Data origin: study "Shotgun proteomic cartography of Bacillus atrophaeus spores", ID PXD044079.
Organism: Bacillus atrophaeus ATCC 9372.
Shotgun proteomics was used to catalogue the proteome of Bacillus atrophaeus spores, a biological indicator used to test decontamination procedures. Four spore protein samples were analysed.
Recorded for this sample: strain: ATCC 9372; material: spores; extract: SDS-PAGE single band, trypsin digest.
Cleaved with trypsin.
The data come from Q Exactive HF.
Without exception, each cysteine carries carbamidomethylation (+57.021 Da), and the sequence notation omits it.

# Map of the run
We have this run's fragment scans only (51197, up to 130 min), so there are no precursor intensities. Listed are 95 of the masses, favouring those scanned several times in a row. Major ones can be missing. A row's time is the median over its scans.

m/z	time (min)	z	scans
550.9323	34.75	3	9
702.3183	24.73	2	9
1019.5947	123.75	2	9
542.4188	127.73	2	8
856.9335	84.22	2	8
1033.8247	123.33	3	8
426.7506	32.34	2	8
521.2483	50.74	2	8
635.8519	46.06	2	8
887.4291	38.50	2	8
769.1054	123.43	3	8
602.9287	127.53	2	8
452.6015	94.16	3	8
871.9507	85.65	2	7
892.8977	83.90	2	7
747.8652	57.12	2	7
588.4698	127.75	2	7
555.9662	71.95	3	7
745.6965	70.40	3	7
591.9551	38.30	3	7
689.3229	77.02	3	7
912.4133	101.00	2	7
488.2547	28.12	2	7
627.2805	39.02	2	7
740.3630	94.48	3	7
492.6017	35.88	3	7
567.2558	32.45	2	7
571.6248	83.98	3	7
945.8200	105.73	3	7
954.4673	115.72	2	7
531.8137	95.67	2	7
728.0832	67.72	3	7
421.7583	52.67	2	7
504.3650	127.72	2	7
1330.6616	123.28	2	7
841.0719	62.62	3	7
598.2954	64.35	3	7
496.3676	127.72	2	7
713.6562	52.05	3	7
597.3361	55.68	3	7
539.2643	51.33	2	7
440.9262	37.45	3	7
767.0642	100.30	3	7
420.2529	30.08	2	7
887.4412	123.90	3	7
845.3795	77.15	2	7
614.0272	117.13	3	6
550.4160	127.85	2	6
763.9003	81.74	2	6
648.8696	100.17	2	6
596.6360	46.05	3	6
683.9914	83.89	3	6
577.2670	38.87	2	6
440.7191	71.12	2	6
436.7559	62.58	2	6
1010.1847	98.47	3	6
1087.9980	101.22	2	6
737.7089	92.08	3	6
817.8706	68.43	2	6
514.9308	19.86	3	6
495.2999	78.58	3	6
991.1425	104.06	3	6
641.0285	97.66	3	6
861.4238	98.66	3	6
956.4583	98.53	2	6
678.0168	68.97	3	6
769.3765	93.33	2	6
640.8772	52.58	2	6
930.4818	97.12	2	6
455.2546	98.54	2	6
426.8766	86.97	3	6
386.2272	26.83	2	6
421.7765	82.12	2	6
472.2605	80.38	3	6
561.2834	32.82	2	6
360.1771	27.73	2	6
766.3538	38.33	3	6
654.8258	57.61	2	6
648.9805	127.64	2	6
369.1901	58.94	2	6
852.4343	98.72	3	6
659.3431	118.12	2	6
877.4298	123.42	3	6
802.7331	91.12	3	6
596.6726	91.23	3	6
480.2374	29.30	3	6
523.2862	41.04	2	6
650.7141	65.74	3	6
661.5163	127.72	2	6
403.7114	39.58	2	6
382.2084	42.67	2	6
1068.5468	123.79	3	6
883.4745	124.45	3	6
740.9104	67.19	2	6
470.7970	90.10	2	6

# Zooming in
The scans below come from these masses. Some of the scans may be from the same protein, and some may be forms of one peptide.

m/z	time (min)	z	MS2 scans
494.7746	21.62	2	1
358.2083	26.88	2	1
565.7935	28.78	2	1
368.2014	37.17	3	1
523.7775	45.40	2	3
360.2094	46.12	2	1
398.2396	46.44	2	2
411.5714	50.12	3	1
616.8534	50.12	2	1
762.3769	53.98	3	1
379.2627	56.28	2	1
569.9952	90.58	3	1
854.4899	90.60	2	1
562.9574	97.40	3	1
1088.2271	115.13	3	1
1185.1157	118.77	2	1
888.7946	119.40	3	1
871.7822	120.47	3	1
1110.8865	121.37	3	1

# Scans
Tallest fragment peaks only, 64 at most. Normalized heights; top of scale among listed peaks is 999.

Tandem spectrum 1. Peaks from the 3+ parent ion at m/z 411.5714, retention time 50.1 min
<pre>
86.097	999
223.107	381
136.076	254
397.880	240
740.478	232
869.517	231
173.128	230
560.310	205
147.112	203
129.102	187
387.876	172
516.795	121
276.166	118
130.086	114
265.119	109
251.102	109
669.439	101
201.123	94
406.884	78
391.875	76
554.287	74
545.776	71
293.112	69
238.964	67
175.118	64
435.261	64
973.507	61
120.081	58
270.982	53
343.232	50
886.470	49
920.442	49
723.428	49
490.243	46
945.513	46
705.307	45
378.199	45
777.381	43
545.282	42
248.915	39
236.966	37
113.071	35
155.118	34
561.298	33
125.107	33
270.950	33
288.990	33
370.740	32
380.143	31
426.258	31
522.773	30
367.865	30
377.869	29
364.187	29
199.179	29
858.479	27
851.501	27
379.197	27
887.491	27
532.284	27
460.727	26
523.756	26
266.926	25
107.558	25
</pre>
Possible identities:
* LSYEAGRIPVK (0.99)
Peak identities: y1 = 147.11 | y3 = 343.23 | y6 = 669.44 | y7 = 740.48 | y7 2+ = 370.74 | y8 = 869.52 | y8 2+ = 435.26 | y9 2+ = 516.80 | y10 2+ = 560.31 | b2 = 201.12 | b3 = 364.19 | b7 = 777.38 | y1-H2O = 129.10 | y1-NH3 = 130.09 | y8-H2O = 851.50 | y8-H2O 2+ = 426.26 | a2 = 173.13 | internal SY-CO = 223.11 | internal SY = 251.10 | internal YE-CO = 265.12 | internal YE = 293.11 | internal SYE = 380.14 | imm L/I = 86.10 | imm Y = 136.08

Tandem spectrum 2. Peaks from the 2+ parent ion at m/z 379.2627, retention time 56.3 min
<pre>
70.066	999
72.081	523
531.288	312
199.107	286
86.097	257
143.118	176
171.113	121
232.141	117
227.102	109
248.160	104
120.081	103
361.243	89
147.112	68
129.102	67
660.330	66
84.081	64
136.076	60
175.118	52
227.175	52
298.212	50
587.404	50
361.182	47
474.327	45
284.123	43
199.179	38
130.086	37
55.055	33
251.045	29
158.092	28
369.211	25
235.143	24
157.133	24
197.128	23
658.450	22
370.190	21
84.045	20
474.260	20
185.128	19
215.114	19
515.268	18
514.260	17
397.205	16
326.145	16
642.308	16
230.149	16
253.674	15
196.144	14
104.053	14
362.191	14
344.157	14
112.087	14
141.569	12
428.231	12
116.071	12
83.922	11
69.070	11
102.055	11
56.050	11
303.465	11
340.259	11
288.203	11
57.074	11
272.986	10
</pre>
Possible identities:
* VAIIITK (0.99)
Peak identities: y1 = 147.11 | y2 = 248.16 | y3 = 361.24 | y4 = 474.33 | y6 = 658.45 | b2 = 171.11 | y1-H2O = 129.10 | y1-NH3 = 130.09 | y2-H2O = 230.15 | a2 = 143.12 | internal AII = 298.21 | internal III = 340.26 | imm V = 72.08 | imm K-NH3 = 84.08 | imm L/I = 86.10

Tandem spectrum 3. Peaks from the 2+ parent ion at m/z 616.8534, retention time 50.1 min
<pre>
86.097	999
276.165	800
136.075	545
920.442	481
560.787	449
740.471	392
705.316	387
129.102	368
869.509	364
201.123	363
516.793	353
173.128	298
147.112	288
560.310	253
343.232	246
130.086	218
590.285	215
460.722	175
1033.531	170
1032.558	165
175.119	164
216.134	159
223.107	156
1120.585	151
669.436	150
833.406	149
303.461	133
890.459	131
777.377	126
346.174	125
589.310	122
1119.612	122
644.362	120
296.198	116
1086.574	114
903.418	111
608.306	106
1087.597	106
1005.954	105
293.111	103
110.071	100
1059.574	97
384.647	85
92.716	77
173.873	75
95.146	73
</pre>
Same neutral mass as scan 1, in a different charge state and at about the same time. Recurring here: that scan's b7, y1, y3, y6, y7, y8, y9 2+ and y10 2+.
Possible identities:
* LSYEAGRIPVK (0.99)
Peak identities: y1 = 147.11 | y3 = 343.23 | y6 = 669.44 | y7 = 740.47 | y8 = 869.51 | y9 = 1032.56 | y9 2+ = 516.79 | y10 = 1119.61 | y10 2+ = 560.31 | b2 = 201.12 | b7 = 777.38 | b8 = 890.46 | b10 = 1086.57 | y1-H2O = 129.10 | y1-NH3 = 130.09 | b3-H2O = 346.17 | a2 = 173.13 | internal YE = 293.11 | imm L/I = 86.10 | imm Y = 136.08

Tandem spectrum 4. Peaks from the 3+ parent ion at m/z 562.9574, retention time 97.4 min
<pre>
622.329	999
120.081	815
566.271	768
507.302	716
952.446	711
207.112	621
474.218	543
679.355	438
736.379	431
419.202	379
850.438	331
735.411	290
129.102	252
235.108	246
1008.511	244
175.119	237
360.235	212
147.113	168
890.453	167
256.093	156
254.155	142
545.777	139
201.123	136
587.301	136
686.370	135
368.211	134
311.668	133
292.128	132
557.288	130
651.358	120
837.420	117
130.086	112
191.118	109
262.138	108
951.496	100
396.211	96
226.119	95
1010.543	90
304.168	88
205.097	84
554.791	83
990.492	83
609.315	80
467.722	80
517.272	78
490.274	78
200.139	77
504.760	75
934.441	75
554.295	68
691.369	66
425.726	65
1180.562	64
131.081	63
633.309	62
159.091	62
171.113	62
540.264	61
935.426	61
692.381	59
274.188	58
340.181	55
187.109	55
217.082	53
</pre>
Possible identities:
* RFDFLGTDIDFGKR (0.99)
Peak identities: y1 = 175.12 | y3 = 360.24 | y4 = 507.30 | y4 2+ = 254.16 | y5 = 622.33 | y5 2+ = 311.67 | y6 = 735.41 | y6 2+ = 368.21 | y7 = 850.44 | y7 2+ = 425.73 | y8 = 951.50 | y9 = 1008.51 | y9 2+ = 504.76 | b3 = 419.20 | b4 = 566.27 | b5 = 679.36 | b5 2+ = 340.18 | b6 = 736.38 | b7 = 837.42 | b8 = 952.45 | b10 = 1180.56 | y4-NH3 = 490.27 | y9-H2O = 990.49 | b8-H2O = 934.44 | b8-NH3 = 935.43 | b8-H2O 2+ = 467.72 | a5 = 651.36 | precursor-NH3 3+ = 557.29 | internal LG = 171.11 | internal FG = 205.10 | internal TD = 217.08 | imm F = 120.08
Likely co-fragmented peptide: SFGFVIPDDK, charge 2, m/z 562.79; its peaks: y1 = 147.11 | b2 = 235.11 | y2 = 262.14 | b3 = 292.13 | y4 = 474.22 | y5 = 587.30 | y6 = 686.37

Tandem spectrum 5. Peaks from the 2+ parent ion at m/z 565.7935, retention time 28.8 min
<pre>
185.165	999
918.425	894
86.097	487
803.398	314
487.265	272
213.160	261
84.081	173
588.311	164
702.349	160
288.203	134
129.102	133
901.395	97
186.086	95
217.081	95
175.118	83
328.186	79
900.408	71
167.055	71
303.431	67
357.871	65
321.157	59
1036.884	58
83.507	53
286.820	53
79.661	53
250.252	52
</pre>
Possible identities:
* VIDTNTPNTR (0.99)
Peak identities: y1 = 175.12 | y4 = 487.27 | y5 = 588.31 | y6 = 702.35 | y7 = 803.40 | y8 = 918.43 | b2 = 213.16 | b3 = 328.19 | y8-H2O = 900.41 | y8-NH3 = 901.40 | a2 = 185.17 | internal DT = 217.08 | imm L/I = 86.10

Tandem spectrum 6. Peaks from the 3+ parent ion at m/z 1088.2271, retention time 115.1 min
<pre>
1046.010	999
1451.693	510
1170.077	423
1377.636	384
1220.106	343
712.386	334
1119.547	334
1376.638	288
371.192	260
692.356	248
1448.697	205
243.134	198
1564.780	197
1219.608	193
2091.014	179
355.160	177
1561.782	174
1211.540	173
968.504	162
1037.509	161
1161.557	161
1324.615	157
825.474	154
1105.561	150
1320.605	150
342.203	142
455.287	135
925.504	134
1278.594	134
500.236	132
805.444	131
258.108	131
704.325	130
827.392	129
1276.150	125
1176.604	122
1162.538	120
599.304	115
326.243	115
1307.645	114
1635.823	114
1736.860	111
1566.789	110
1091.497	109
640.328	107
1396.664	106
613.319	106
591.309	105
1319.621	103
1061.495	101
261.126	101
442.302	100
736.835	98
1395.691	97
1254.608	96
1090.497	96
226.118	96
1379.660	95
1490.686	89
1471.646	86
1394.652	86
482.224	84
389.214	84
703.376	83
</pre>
Possible identities:
* LVLEQELVTFPQETAIGSMAHYITTTNQK (0.99)
Peak identities: y3 = 389.21 | y5 = 591.31 | y6 = 692.36 | y7 = 805.44 | y8 = 968.50 | y9 = 1105.56 | y10 = 1176.60 | y11 = 1307.65 | y13 = 1451.69 | y14 = 1564.78 | y15 = 1635.82 | y16 = 1736.86 | y19 = 2091.01 | y19 2+ = 1046.01 | y20 2+ = 1119.55 | y21 2+ = 1170.08 | y22 2+ = 1219.61 | y23 2+ = 1276.15 | b3 = 326.24 | b4 = 455.29 | b6 = 712.39 | b7 = 825.47 | y12-NH3 = 1377.64 | y19-NH3 2+ = 1037.51 | y21-NH3 2+ = 1161.56 | y25-H2O 2+ = 1395.69 | y28-NH3 2+ = 1566.79 | internal PQ = 226.12 | internal LE = 243.13 | internal EQ = 258.11 | internal VLE = 342.20 | internal PQE = 355.16 | internal LEQ = 371.19 | internal LEQE = 500.24 | internal PQETAI = 640.33 | y22 2+ isotope = 1220.11

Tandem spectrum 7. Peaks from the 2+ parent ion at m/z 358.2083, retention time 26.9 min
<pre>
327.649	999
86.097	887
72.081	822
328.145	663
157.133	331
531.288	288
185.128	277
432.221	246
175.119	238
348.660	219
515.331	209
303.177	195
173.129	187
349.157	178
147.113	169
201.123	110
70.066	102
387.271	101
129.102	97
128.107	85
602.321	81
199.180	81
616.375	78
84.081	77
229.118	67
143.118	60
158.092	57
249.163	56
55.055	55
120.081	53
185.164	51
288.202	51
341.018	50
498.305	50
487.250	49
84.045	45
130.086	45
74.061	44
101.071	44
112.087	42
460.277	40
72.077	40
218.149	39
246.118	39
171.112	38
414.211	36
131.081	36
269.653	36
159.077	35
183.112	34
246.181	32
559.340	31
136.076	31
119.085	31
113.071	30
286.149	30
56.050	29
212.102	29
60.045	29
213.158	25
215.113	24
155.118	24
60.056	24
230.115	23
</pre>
Possible identities:
* LAVEAGR (0.99)
Peak identities: y1 = 175.12 | y3 = 303.18 | y4 = 432.22 | y5 = 531.29 | y6 = 602.32 | b2 = 185.13 | y1-NH3 = 158.09 | y2-NH3 = 215.11 | y3-NH3 = 286.15 | y4-H2O = 414.21 | a2 = 157.13 | internal AV-CO = 143.12 | internal AV = 171.11 | internal VE-CO = 201.12 | internal VE = 229.12 | imm V = 72.08 | imm E-H2O = 84.05 | imm L/I = 86.10 | imm R-NH3 = 112.09

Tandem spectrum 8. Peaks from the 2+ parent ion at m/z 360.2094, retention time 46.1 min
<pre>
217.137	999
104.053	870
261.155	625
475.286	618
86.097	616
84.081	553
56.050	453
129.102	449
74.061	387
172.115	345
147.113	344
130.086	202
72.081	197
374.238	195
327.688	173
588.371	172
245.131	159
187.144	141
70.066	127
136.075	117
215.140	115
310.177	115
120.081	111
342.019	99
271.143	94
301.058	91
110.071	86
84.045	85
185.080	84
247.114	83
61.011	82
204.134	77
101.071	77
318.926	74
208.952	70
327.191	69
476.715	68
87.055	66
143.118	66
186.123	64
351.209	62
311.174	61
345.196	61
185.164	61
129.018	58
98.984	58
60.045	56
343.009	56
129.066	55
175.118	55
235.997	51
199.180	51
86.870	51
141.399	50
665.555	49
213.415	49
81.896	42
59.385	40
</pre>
Possible identities:
* MLTIGGK (0.99)
Peak identities: y1 = 147.11 | y2 = 204.13 | y3 = 261.16 | y4 = 374.24 | y5 = 475.29 | y6 = 588.37 | b2 = 245.13 | y1-H2O = 129.10 | y1-NH3 = 130.09 | y2-H2O = 186.12 | a2 = 217.14 | internal LT-CO = 187.14 | internal LT = 215.14 | imm T = 74.06 | imm K-NH3 = 84.08 | imm L/I = 86.10 | imm M = 104.05

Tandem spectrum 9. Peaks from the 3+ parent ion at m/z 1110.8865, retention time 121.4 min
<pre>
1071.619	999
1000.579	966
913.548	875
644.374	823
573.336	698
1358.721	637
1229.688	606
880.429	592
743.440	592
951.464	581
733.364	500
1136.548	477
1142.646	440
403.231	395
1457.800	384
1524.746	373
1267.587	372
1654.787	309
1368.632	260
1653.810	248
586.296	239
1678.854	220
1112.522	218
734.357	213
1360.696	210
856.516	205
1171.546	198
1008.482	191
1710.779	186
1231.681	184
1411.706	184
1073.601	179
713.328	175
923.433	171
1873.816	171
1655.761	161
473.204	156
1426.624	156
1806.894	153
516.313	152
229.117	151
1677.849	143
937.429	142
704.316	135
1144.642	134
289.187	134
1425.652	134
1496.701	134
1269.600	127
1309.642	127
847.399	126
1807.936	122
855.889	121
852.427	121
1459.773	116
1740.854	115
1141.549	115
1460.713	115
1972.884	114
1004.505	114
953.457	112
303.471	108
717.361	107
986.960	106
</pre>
Possible identities:
* NRSDLFFAGQMTGVEGYVESAASGLVAGINAAK (0.99)
Peak identities: y3 = 289.19 | y4 = 403.23 | y5 = 516.31 | y6 = 573.34 | y7 = 644.37 | y8 = 743.44 | y9 = 856.52 | y10 = 913.55 | y11 = 1000.58 | y12 = 1071.62 | y13 = 1142.65 | y14 = 1229.69 | y15 = 1358.72 | y16 = 1457.80 | y18 = 1677.85 | y19 = 1806.89 | b4 = 473.20 | b5 = 586.30 | b6 = 733.36 | b7 = 880.43 | b8 = 951.46 | b9 = 1008.48 | b10 = 1136.55 | b11 = 1267.59 | b12 = 1368.63 | b13 = 1425.65 | b13 2+ = 713.33 | b14 = 1524.75 | b16 = 1710.78 | b16 2+ = 855.89 | b17 2+ = 937.43 | b18 = 1972.88 | b18 2+ = 986.96 | b13-H2O 2+ = 704.32 | b16-NH3 2+ = 847.40 | internal DL = 229.12 | y18 isotope = 1678.85

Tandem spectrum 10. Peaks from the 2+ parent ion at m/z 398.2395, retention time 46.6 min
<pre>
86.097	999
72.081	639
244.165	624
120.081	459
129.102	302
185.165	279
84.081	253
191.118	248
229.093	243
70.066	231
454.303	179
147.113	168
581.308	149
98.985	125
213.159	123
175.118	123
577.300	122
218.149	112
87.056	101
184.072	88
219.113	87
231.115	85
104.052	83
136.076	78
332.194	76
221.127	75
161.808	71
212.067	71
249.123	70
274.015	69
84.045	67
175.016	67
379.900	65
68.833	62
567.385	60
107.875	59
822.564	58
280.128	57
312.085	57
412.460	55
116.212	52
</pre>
Possible identities:
* NNIPIPK (0.99)
Peak identities: y1 = 147.11 | y2 = 244.17 | y4 = 454.30 | y5 = 567.39 | b2 = 229.09 | y1-H2O = 129.10 | b2-NH3 = 212.07 | a1 = 87.06 | imm P = 70.07 | imm K-NH3 = 84.08 | imm L/I = 86.10

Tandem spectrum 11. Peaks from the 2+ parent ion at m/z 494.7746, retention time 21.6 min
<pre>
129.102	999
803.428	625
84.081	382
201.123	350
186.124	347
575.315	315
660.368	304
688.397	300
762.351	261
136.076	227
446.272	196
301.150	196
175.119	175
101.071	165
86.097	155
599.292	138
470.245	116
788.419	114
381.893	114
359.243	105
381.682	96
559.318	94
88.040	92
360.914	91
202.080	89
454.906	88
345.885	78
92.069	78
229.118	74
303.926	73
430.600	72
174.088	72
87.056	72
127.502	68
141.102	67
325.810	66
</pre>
Possible identities:
* GKDIETAVR (0.99)
Peak identities: y1 = 175.12 | y4 = 446.27 | y5 = 575.32 | y6 = 688.40 | y7 = 803.43 | b2 = 186.12 | b3 = 301.15 | imm K-NH3 = 84.08 | imm L/I = 86.10 | imm D = 88.04

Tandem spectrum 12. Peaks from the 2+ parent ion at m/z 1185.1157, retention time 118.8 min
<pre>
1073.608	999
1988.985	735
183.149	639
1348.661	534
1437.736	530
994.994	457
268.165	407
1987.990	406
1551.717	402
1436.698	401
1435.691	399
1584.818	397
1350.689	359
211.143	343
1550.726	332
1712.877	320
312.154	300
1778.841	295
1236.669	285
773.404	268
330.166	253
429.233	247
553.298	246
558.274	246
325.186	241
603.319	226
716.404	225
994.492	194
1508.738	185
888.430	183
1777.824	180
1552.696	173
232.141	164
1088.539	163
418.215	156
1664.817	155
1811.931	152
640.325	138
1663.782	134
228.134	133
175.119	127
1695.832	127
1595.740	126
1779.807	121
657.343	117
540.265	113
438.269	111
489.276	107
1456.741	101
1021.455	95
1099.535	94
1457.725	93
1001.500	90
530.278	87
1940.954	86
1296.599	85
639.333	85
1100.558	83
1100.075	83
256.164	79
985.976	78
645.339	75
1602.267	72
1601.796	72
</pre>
Possible identities:
* DTLVEVQFSNYPFLLNNTVR (0.99)
Peak identities: y1 = 175.12 | y4 = 489.28 | y5 = 603.32 | y6 = 716.40 | y9 = 1073.61 | y10 = 1236.67 | y12 = 1437.74 | y13 = 1584.82 | y14 = 1712.88 | y15 = 1811.93 | y16 = 1940.95 | b3 = 330.17 | b4 = 429.23 | b5 = 558.27 | b6 = 657.34 | b11 = 1296.60 | y14-NH3 = 1695.83 | b3-H2O = 312.15 | b5-H2O = 540.27 | b6-H2O = 639.33 | b9-H2O = 1001.50 | a5 = 530.28

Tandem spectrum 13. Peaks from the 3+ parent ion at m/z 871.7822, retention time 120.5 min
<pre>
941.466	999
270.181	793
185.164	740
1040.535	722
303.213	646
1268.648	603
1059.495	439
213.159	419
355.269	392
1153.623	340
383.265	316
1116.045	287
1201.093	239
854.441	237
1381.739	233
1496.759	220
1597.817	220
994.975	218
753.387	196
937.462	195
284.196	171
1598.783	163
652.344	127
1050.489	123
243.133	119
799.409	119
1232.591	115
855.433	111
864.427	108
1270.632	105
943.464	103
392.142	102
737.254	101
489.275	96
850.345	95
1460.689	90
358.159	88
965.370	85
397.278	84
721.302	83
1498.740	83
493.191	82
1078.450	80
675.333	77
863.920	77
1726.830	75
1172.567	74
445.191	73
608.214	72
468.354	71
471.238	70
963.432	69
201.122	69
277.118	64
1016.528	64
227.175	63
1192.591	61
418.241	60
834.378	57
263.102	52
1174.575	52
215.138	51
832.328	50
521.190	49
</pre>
Possible identities:
* LVGLIEDFETDIDIVSTTYADKR (0.99)
Peak identities: y2 = 303.21 | y3 = 418.24 | y4 = 489.28 | y5 = 652.34 | y6 = 753.39 | y7 = 854.44 | y8 = 941.47 | y8 2+ = 471.24 | y9 = 1040.54 | y10 = 1153.62 | y11 = 1268.65 | y12 = 1381.74 | y13 = 1496.76 | y14 = 1597.82 | y14 2+ = 799.41 | y15 = 1726.83 | y15 2+ = 863.92 | y16 2+ = 937.46 | y17 2+ = 994.98 | y18 2+ = 1059.50 | y19 2+ = 1116.05 | y20 2+ = 1172.57 | y21 2+ = 1201.09 | b2 = 213.16 | b3 = 270.18 | b4 = 383.27 | b9 = 1016.53 | b11 = 1232.59 | y18-H2O 2+ = 1050.49 | y21-NH3 2+ = 1192.59 | a2 = 185.16 | a4 = 355.27 | internal IE-CO = 215.14 | internal LI = 227.18 | internal IE = 243.13 | internal DF = 263.10 | internal FE = 277.12 | internal GLI = 284.20 | internal IED = 358.16 | internal EDF = 392.14 | internal TDID = 445.19 | internal DFET = 493.19 | internal EDFE = 521.19 | y15 2+ isotope = 864.43

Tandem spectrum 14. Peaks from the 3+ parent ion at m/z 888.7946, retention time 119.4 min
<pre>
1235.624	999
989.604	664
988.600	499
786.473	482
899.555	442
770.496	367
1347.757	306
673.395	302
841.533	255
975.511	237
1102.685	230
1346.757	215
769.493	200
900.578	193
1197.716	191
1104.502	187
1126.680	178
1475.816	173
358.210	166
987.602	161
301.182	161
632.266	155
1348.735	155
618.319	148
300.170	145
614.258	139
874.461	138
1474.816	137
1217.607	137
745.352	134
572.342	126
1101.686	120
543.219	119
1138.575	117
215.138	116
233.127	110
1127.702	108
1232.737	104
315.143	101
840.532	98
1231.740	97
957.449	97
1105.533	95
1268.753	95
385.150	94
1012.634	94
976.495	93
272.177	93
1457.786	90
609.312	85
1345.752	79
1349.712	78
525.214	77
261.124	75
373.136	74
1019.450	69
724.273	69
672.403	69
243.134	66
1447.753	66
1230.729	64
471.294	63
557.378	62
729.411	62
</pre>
Possible identities:
* ASEQLLEEGFIVLPYTSDDVVLAR (0.90)
Peak identities: y5 = 557.38 | y6 = 672.40 | y8 = 874.46 | y9 = 975.51 | y10 = 1138.58 | y11 = 1235.62 | y11 2+ = 618.32 | b9 = 957.45 | b10 = 1104.50 | b11 = 1217.61 | y11-H2O 2+ = 609.31

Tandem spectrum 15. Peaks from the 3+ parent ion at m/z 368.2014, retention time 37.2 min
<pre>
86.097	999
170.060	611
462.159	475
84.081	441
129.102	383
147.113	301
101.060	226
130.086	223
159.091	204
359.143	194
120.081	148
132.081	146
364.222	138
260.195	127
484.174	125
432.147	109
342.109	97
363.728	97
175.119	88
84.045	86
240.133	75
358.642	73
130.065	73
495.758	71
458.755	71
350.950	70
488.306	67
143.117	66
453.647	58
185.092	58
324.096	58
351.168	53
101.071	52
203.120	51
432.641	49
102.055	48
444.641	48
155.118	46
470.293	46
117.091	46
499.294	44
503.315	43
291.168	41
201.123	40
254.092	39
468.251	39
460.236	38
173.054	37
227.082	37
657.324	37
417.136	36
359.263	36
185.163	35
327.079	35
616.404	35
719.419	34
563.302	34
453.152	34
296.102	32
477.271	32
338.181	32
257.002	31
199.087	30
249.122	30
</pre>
Possible identities:
* WGDQKEVLK (0.99)
Peak identities: y1 = 147.11 | y2 = 260.20 | y3 = 359.26 | y4 = 488.31 | y5 = 616.40 | y8 2+ = 458.76 | y1-H2O = 129.10 | y1-NH3 = 130.09 | y4-H2O = 470.29 | y6-H2O 2+ = 363.73 | y6-NH3 2+ = 364.22 | imm E-H2O = 84.05 | imm K-NH3 = 84.08 | imm L/I = 86.10 | imm Q = 101.07 | imm E = 102.06 | imm W = 159.09

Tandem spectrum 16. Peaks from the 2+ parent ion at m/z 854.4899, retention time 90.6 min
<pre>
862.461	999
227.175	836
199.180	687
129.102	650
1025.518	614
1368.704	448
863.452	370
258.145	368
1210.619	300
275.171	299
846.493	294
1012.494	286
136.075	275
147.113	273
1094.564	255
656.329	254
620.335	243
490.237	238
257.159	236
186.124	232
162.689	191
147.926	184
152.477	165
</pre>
Possible identities:
* LLLGTGKYPTFEIQK (0.90)
Peak identities: y1 = 147.11 | y2 = 275.17 | y7 = 862.46 | y8 = 1025.52 | y10 = 1210.62 | y12 = 1368.70 | b2 = 227.18 | b8 = 846.49 | y1-H2O = 129.10 | y2-H2O = 257.16 | y2-NH3 = 258.15 | a2 = 199.18 | internal GK = 186.12 | imm Y = 136.08

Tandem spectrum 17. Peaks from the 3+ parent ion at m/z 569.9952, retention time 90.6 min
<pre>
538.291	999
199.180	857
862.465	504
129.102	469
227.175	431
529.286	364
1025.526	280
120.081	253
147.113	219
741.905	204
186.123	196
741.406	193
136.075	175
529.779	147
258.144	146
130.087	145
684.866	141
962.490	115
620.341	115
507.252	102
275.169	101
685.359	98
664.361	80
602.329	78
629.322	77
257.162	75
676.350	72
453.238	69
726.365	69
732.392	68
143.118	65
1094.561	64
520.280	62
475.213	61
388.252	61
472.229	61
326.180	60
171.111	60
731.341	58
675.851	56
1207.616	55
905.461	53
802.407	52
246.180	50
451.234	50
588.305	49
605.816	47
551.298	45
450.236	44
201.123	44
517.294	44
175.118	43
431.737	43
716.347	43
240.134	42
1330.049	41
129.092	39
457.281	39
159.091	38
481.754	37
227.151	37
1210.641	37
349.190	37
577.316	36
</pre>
Same neutral mass as scan 16, in a different charge state and at about the same time. The peaks in common include scan 16's b2, y1, y2, y7, y8 and y10.
Possible identities:
* LLLGTGKYPTFEIQK (0.99)
Peak identities: y1 = 147.11 | y2 = 275.17 | y3 = 388.25 | y4 = 517.29 | y5 = 664.36 | y7 = 862.47 | y7 2+ = 431.74 | y8 = 1025.53 | y9 2+ = 577.32 | y10 = 1210.64 | y10 2+ = 605.82 | y12 2+ = 684.87 | y13 2+ = 741.41 | b2 = 227.18 | y1-H2O = 129.10 | y1-NH3 = 130.09 | y2-H2O = 257.16 | y2-NH3 = 258.14 | y12-H2O 2+ = 675.85 | y12-NH3 2+ = 676.35 | y13-H2O 2+ = 732.39 | a2 = 199.18 | internal LG-CO = 143.12 | internal LG = 171.11 | internal GK = 186.12 | internal TGKY = 450.24 | imm F = 120.08 | imm Y = 136.08 | y13 2+ isotope = 741.91

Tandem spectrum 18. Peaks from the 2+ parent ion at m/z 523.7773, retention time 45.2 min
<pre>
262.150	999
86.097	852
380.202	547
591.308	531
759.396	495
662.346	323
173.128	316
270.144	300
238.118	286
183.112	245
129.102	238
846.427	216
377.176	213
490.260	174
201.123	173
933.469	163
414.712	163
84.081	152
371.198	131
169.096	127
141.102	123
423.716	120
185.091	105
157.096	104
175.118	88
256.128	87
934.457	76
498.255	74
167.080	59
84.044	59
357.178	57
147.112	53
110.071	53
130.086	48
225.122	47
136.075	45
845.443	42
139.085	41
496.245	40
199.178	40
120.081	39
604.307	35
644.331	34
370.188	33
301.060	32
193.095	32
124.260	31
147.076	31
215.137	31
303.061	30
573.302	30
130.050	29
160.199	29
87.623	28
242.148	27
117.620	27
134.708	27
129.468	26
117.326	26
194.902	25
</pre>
Possible identities:
* LSELVESNR (0.95)
Peak identities: y1 = 175.12 | y5 = 604.31 | y7 = 846.43 | y7 2+ = 423.72 | y8 = 933.47 | b2 = 201.12 | y7-H2O 2+ = 414.71 | b2-H2O = 183.11 | a2 = 173.13 | imm E-H2O = 84.04 | imm L/I = 86.10

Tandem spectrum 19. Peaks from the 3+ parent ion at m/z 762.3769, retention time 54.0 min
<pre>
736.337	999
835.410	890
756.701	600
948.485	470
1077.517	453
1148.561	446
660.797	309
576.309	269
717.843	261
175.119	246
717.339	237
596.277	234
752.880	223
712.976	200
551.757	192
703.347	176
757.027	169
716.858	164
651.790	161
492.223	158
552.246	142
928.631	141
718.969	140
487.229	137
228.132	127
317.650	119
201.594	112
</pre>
Possible identities:
* QTAAHHTDKFAELVCSNSLR (0.90)
Peak identities: y1 = 175.12 | y5 = 576.31 | y6 = 736.34 | y7 = 835.41 | y8 = 948.49 | y9 = 1077.52 | y10 = 1148.56 | b5-NH3 = 492.22 | b9-NH3 2+ = 487.23 | b11-NH3 2+ = 596.28 | b12-NH3 2+ = 660.80 | b13-H2O 2+ = 716.86 | b13-NH3 2+ = 717.34 | precursor-NH3 3+ = 756.70 | b13-NH3 2+ isotope = 717.84

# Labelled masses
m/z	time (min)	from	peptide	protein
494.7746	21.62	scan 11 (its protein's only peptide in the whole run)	GKDIETAVR	Iron-sulfur cluster assembly scaffold protein (A0ABM5M0Y0) (rests on one peptide)
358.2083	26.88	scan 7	LAVEAGR	thiG
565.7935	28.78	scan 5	VIDTNTPNTR	Uncharacterized protein (A0ABM5M356)
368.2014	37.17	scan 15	WGDQKEVLK	trmFO
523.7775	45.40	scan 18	LSELVESNR	corA
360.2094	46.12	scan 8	MLTIGGK	thiG
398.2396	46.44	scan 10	NNIPIPK	Uncharacterized protein (A0ABM5M356)
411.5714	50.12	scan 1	LSYEAGRIPVK	thiG
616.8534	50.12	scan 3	LSYEAGRIPVK	thiG
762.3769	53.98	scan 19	QTAAHHTDKFAELVCSNSLR	trmFO
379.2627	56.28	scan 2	VAIIITK	Uncharacterized protein (A0ABM5M356)
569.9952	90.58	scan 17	LLLGTGKYPTFEIQK	thiG
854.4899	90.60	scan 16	LLLGTGKYPTFEIQK	thiG
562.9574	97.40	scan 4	RFDFLGTDIDFGKR	Uncharacterized protein (A0ABM5M356)
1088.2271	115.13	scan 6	LVLEQELVTFPQETAIGSMAHYITTTNQK	trmFO
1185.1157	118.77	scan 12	DTLVEVQFSNYPFLLNNTVR	Uncharacterized protein (A0ABM5M356)
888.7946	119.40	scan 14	ASEQLLEEGFIVLPYTSDDVVLAR	thiG
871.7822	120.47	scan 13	LVGLIEDFETDIDIVSTTYADKR	Uncharacterized protein (A0ABM5M356)
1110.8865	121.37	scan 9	NRSDLFFAGQMTGVEGYVESAASGLVAGINAAK	trmFO

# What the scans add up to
- Scans 1, 3, 7, 8, 14, 16 and 17: 5 peptides of Thiazole synthase (thiG, A0ABM5LUS8). These scans cover residues 1-7, 13-27, 116-139 and 223-240 of its 254 residues.
- Scans 2, 4, 5, 10, 12 and 13: 6 peptides of Uncharacterized protein (BATR1942_18080, A0ABM5M356). These scans cover residues 68-108, 126-132, 167-189 and 204-213 of its 223 residues.
- Scans 6, 9, 15 and 19: 4 peptides of Methylenetetrahydrofolate--tRNA-(uracil-5-)-methyltransferase TrmFO (trmFO, A0ABN3Z854). These scans cover residues 39-58, 286-294 and 330-391 of its 435 residues.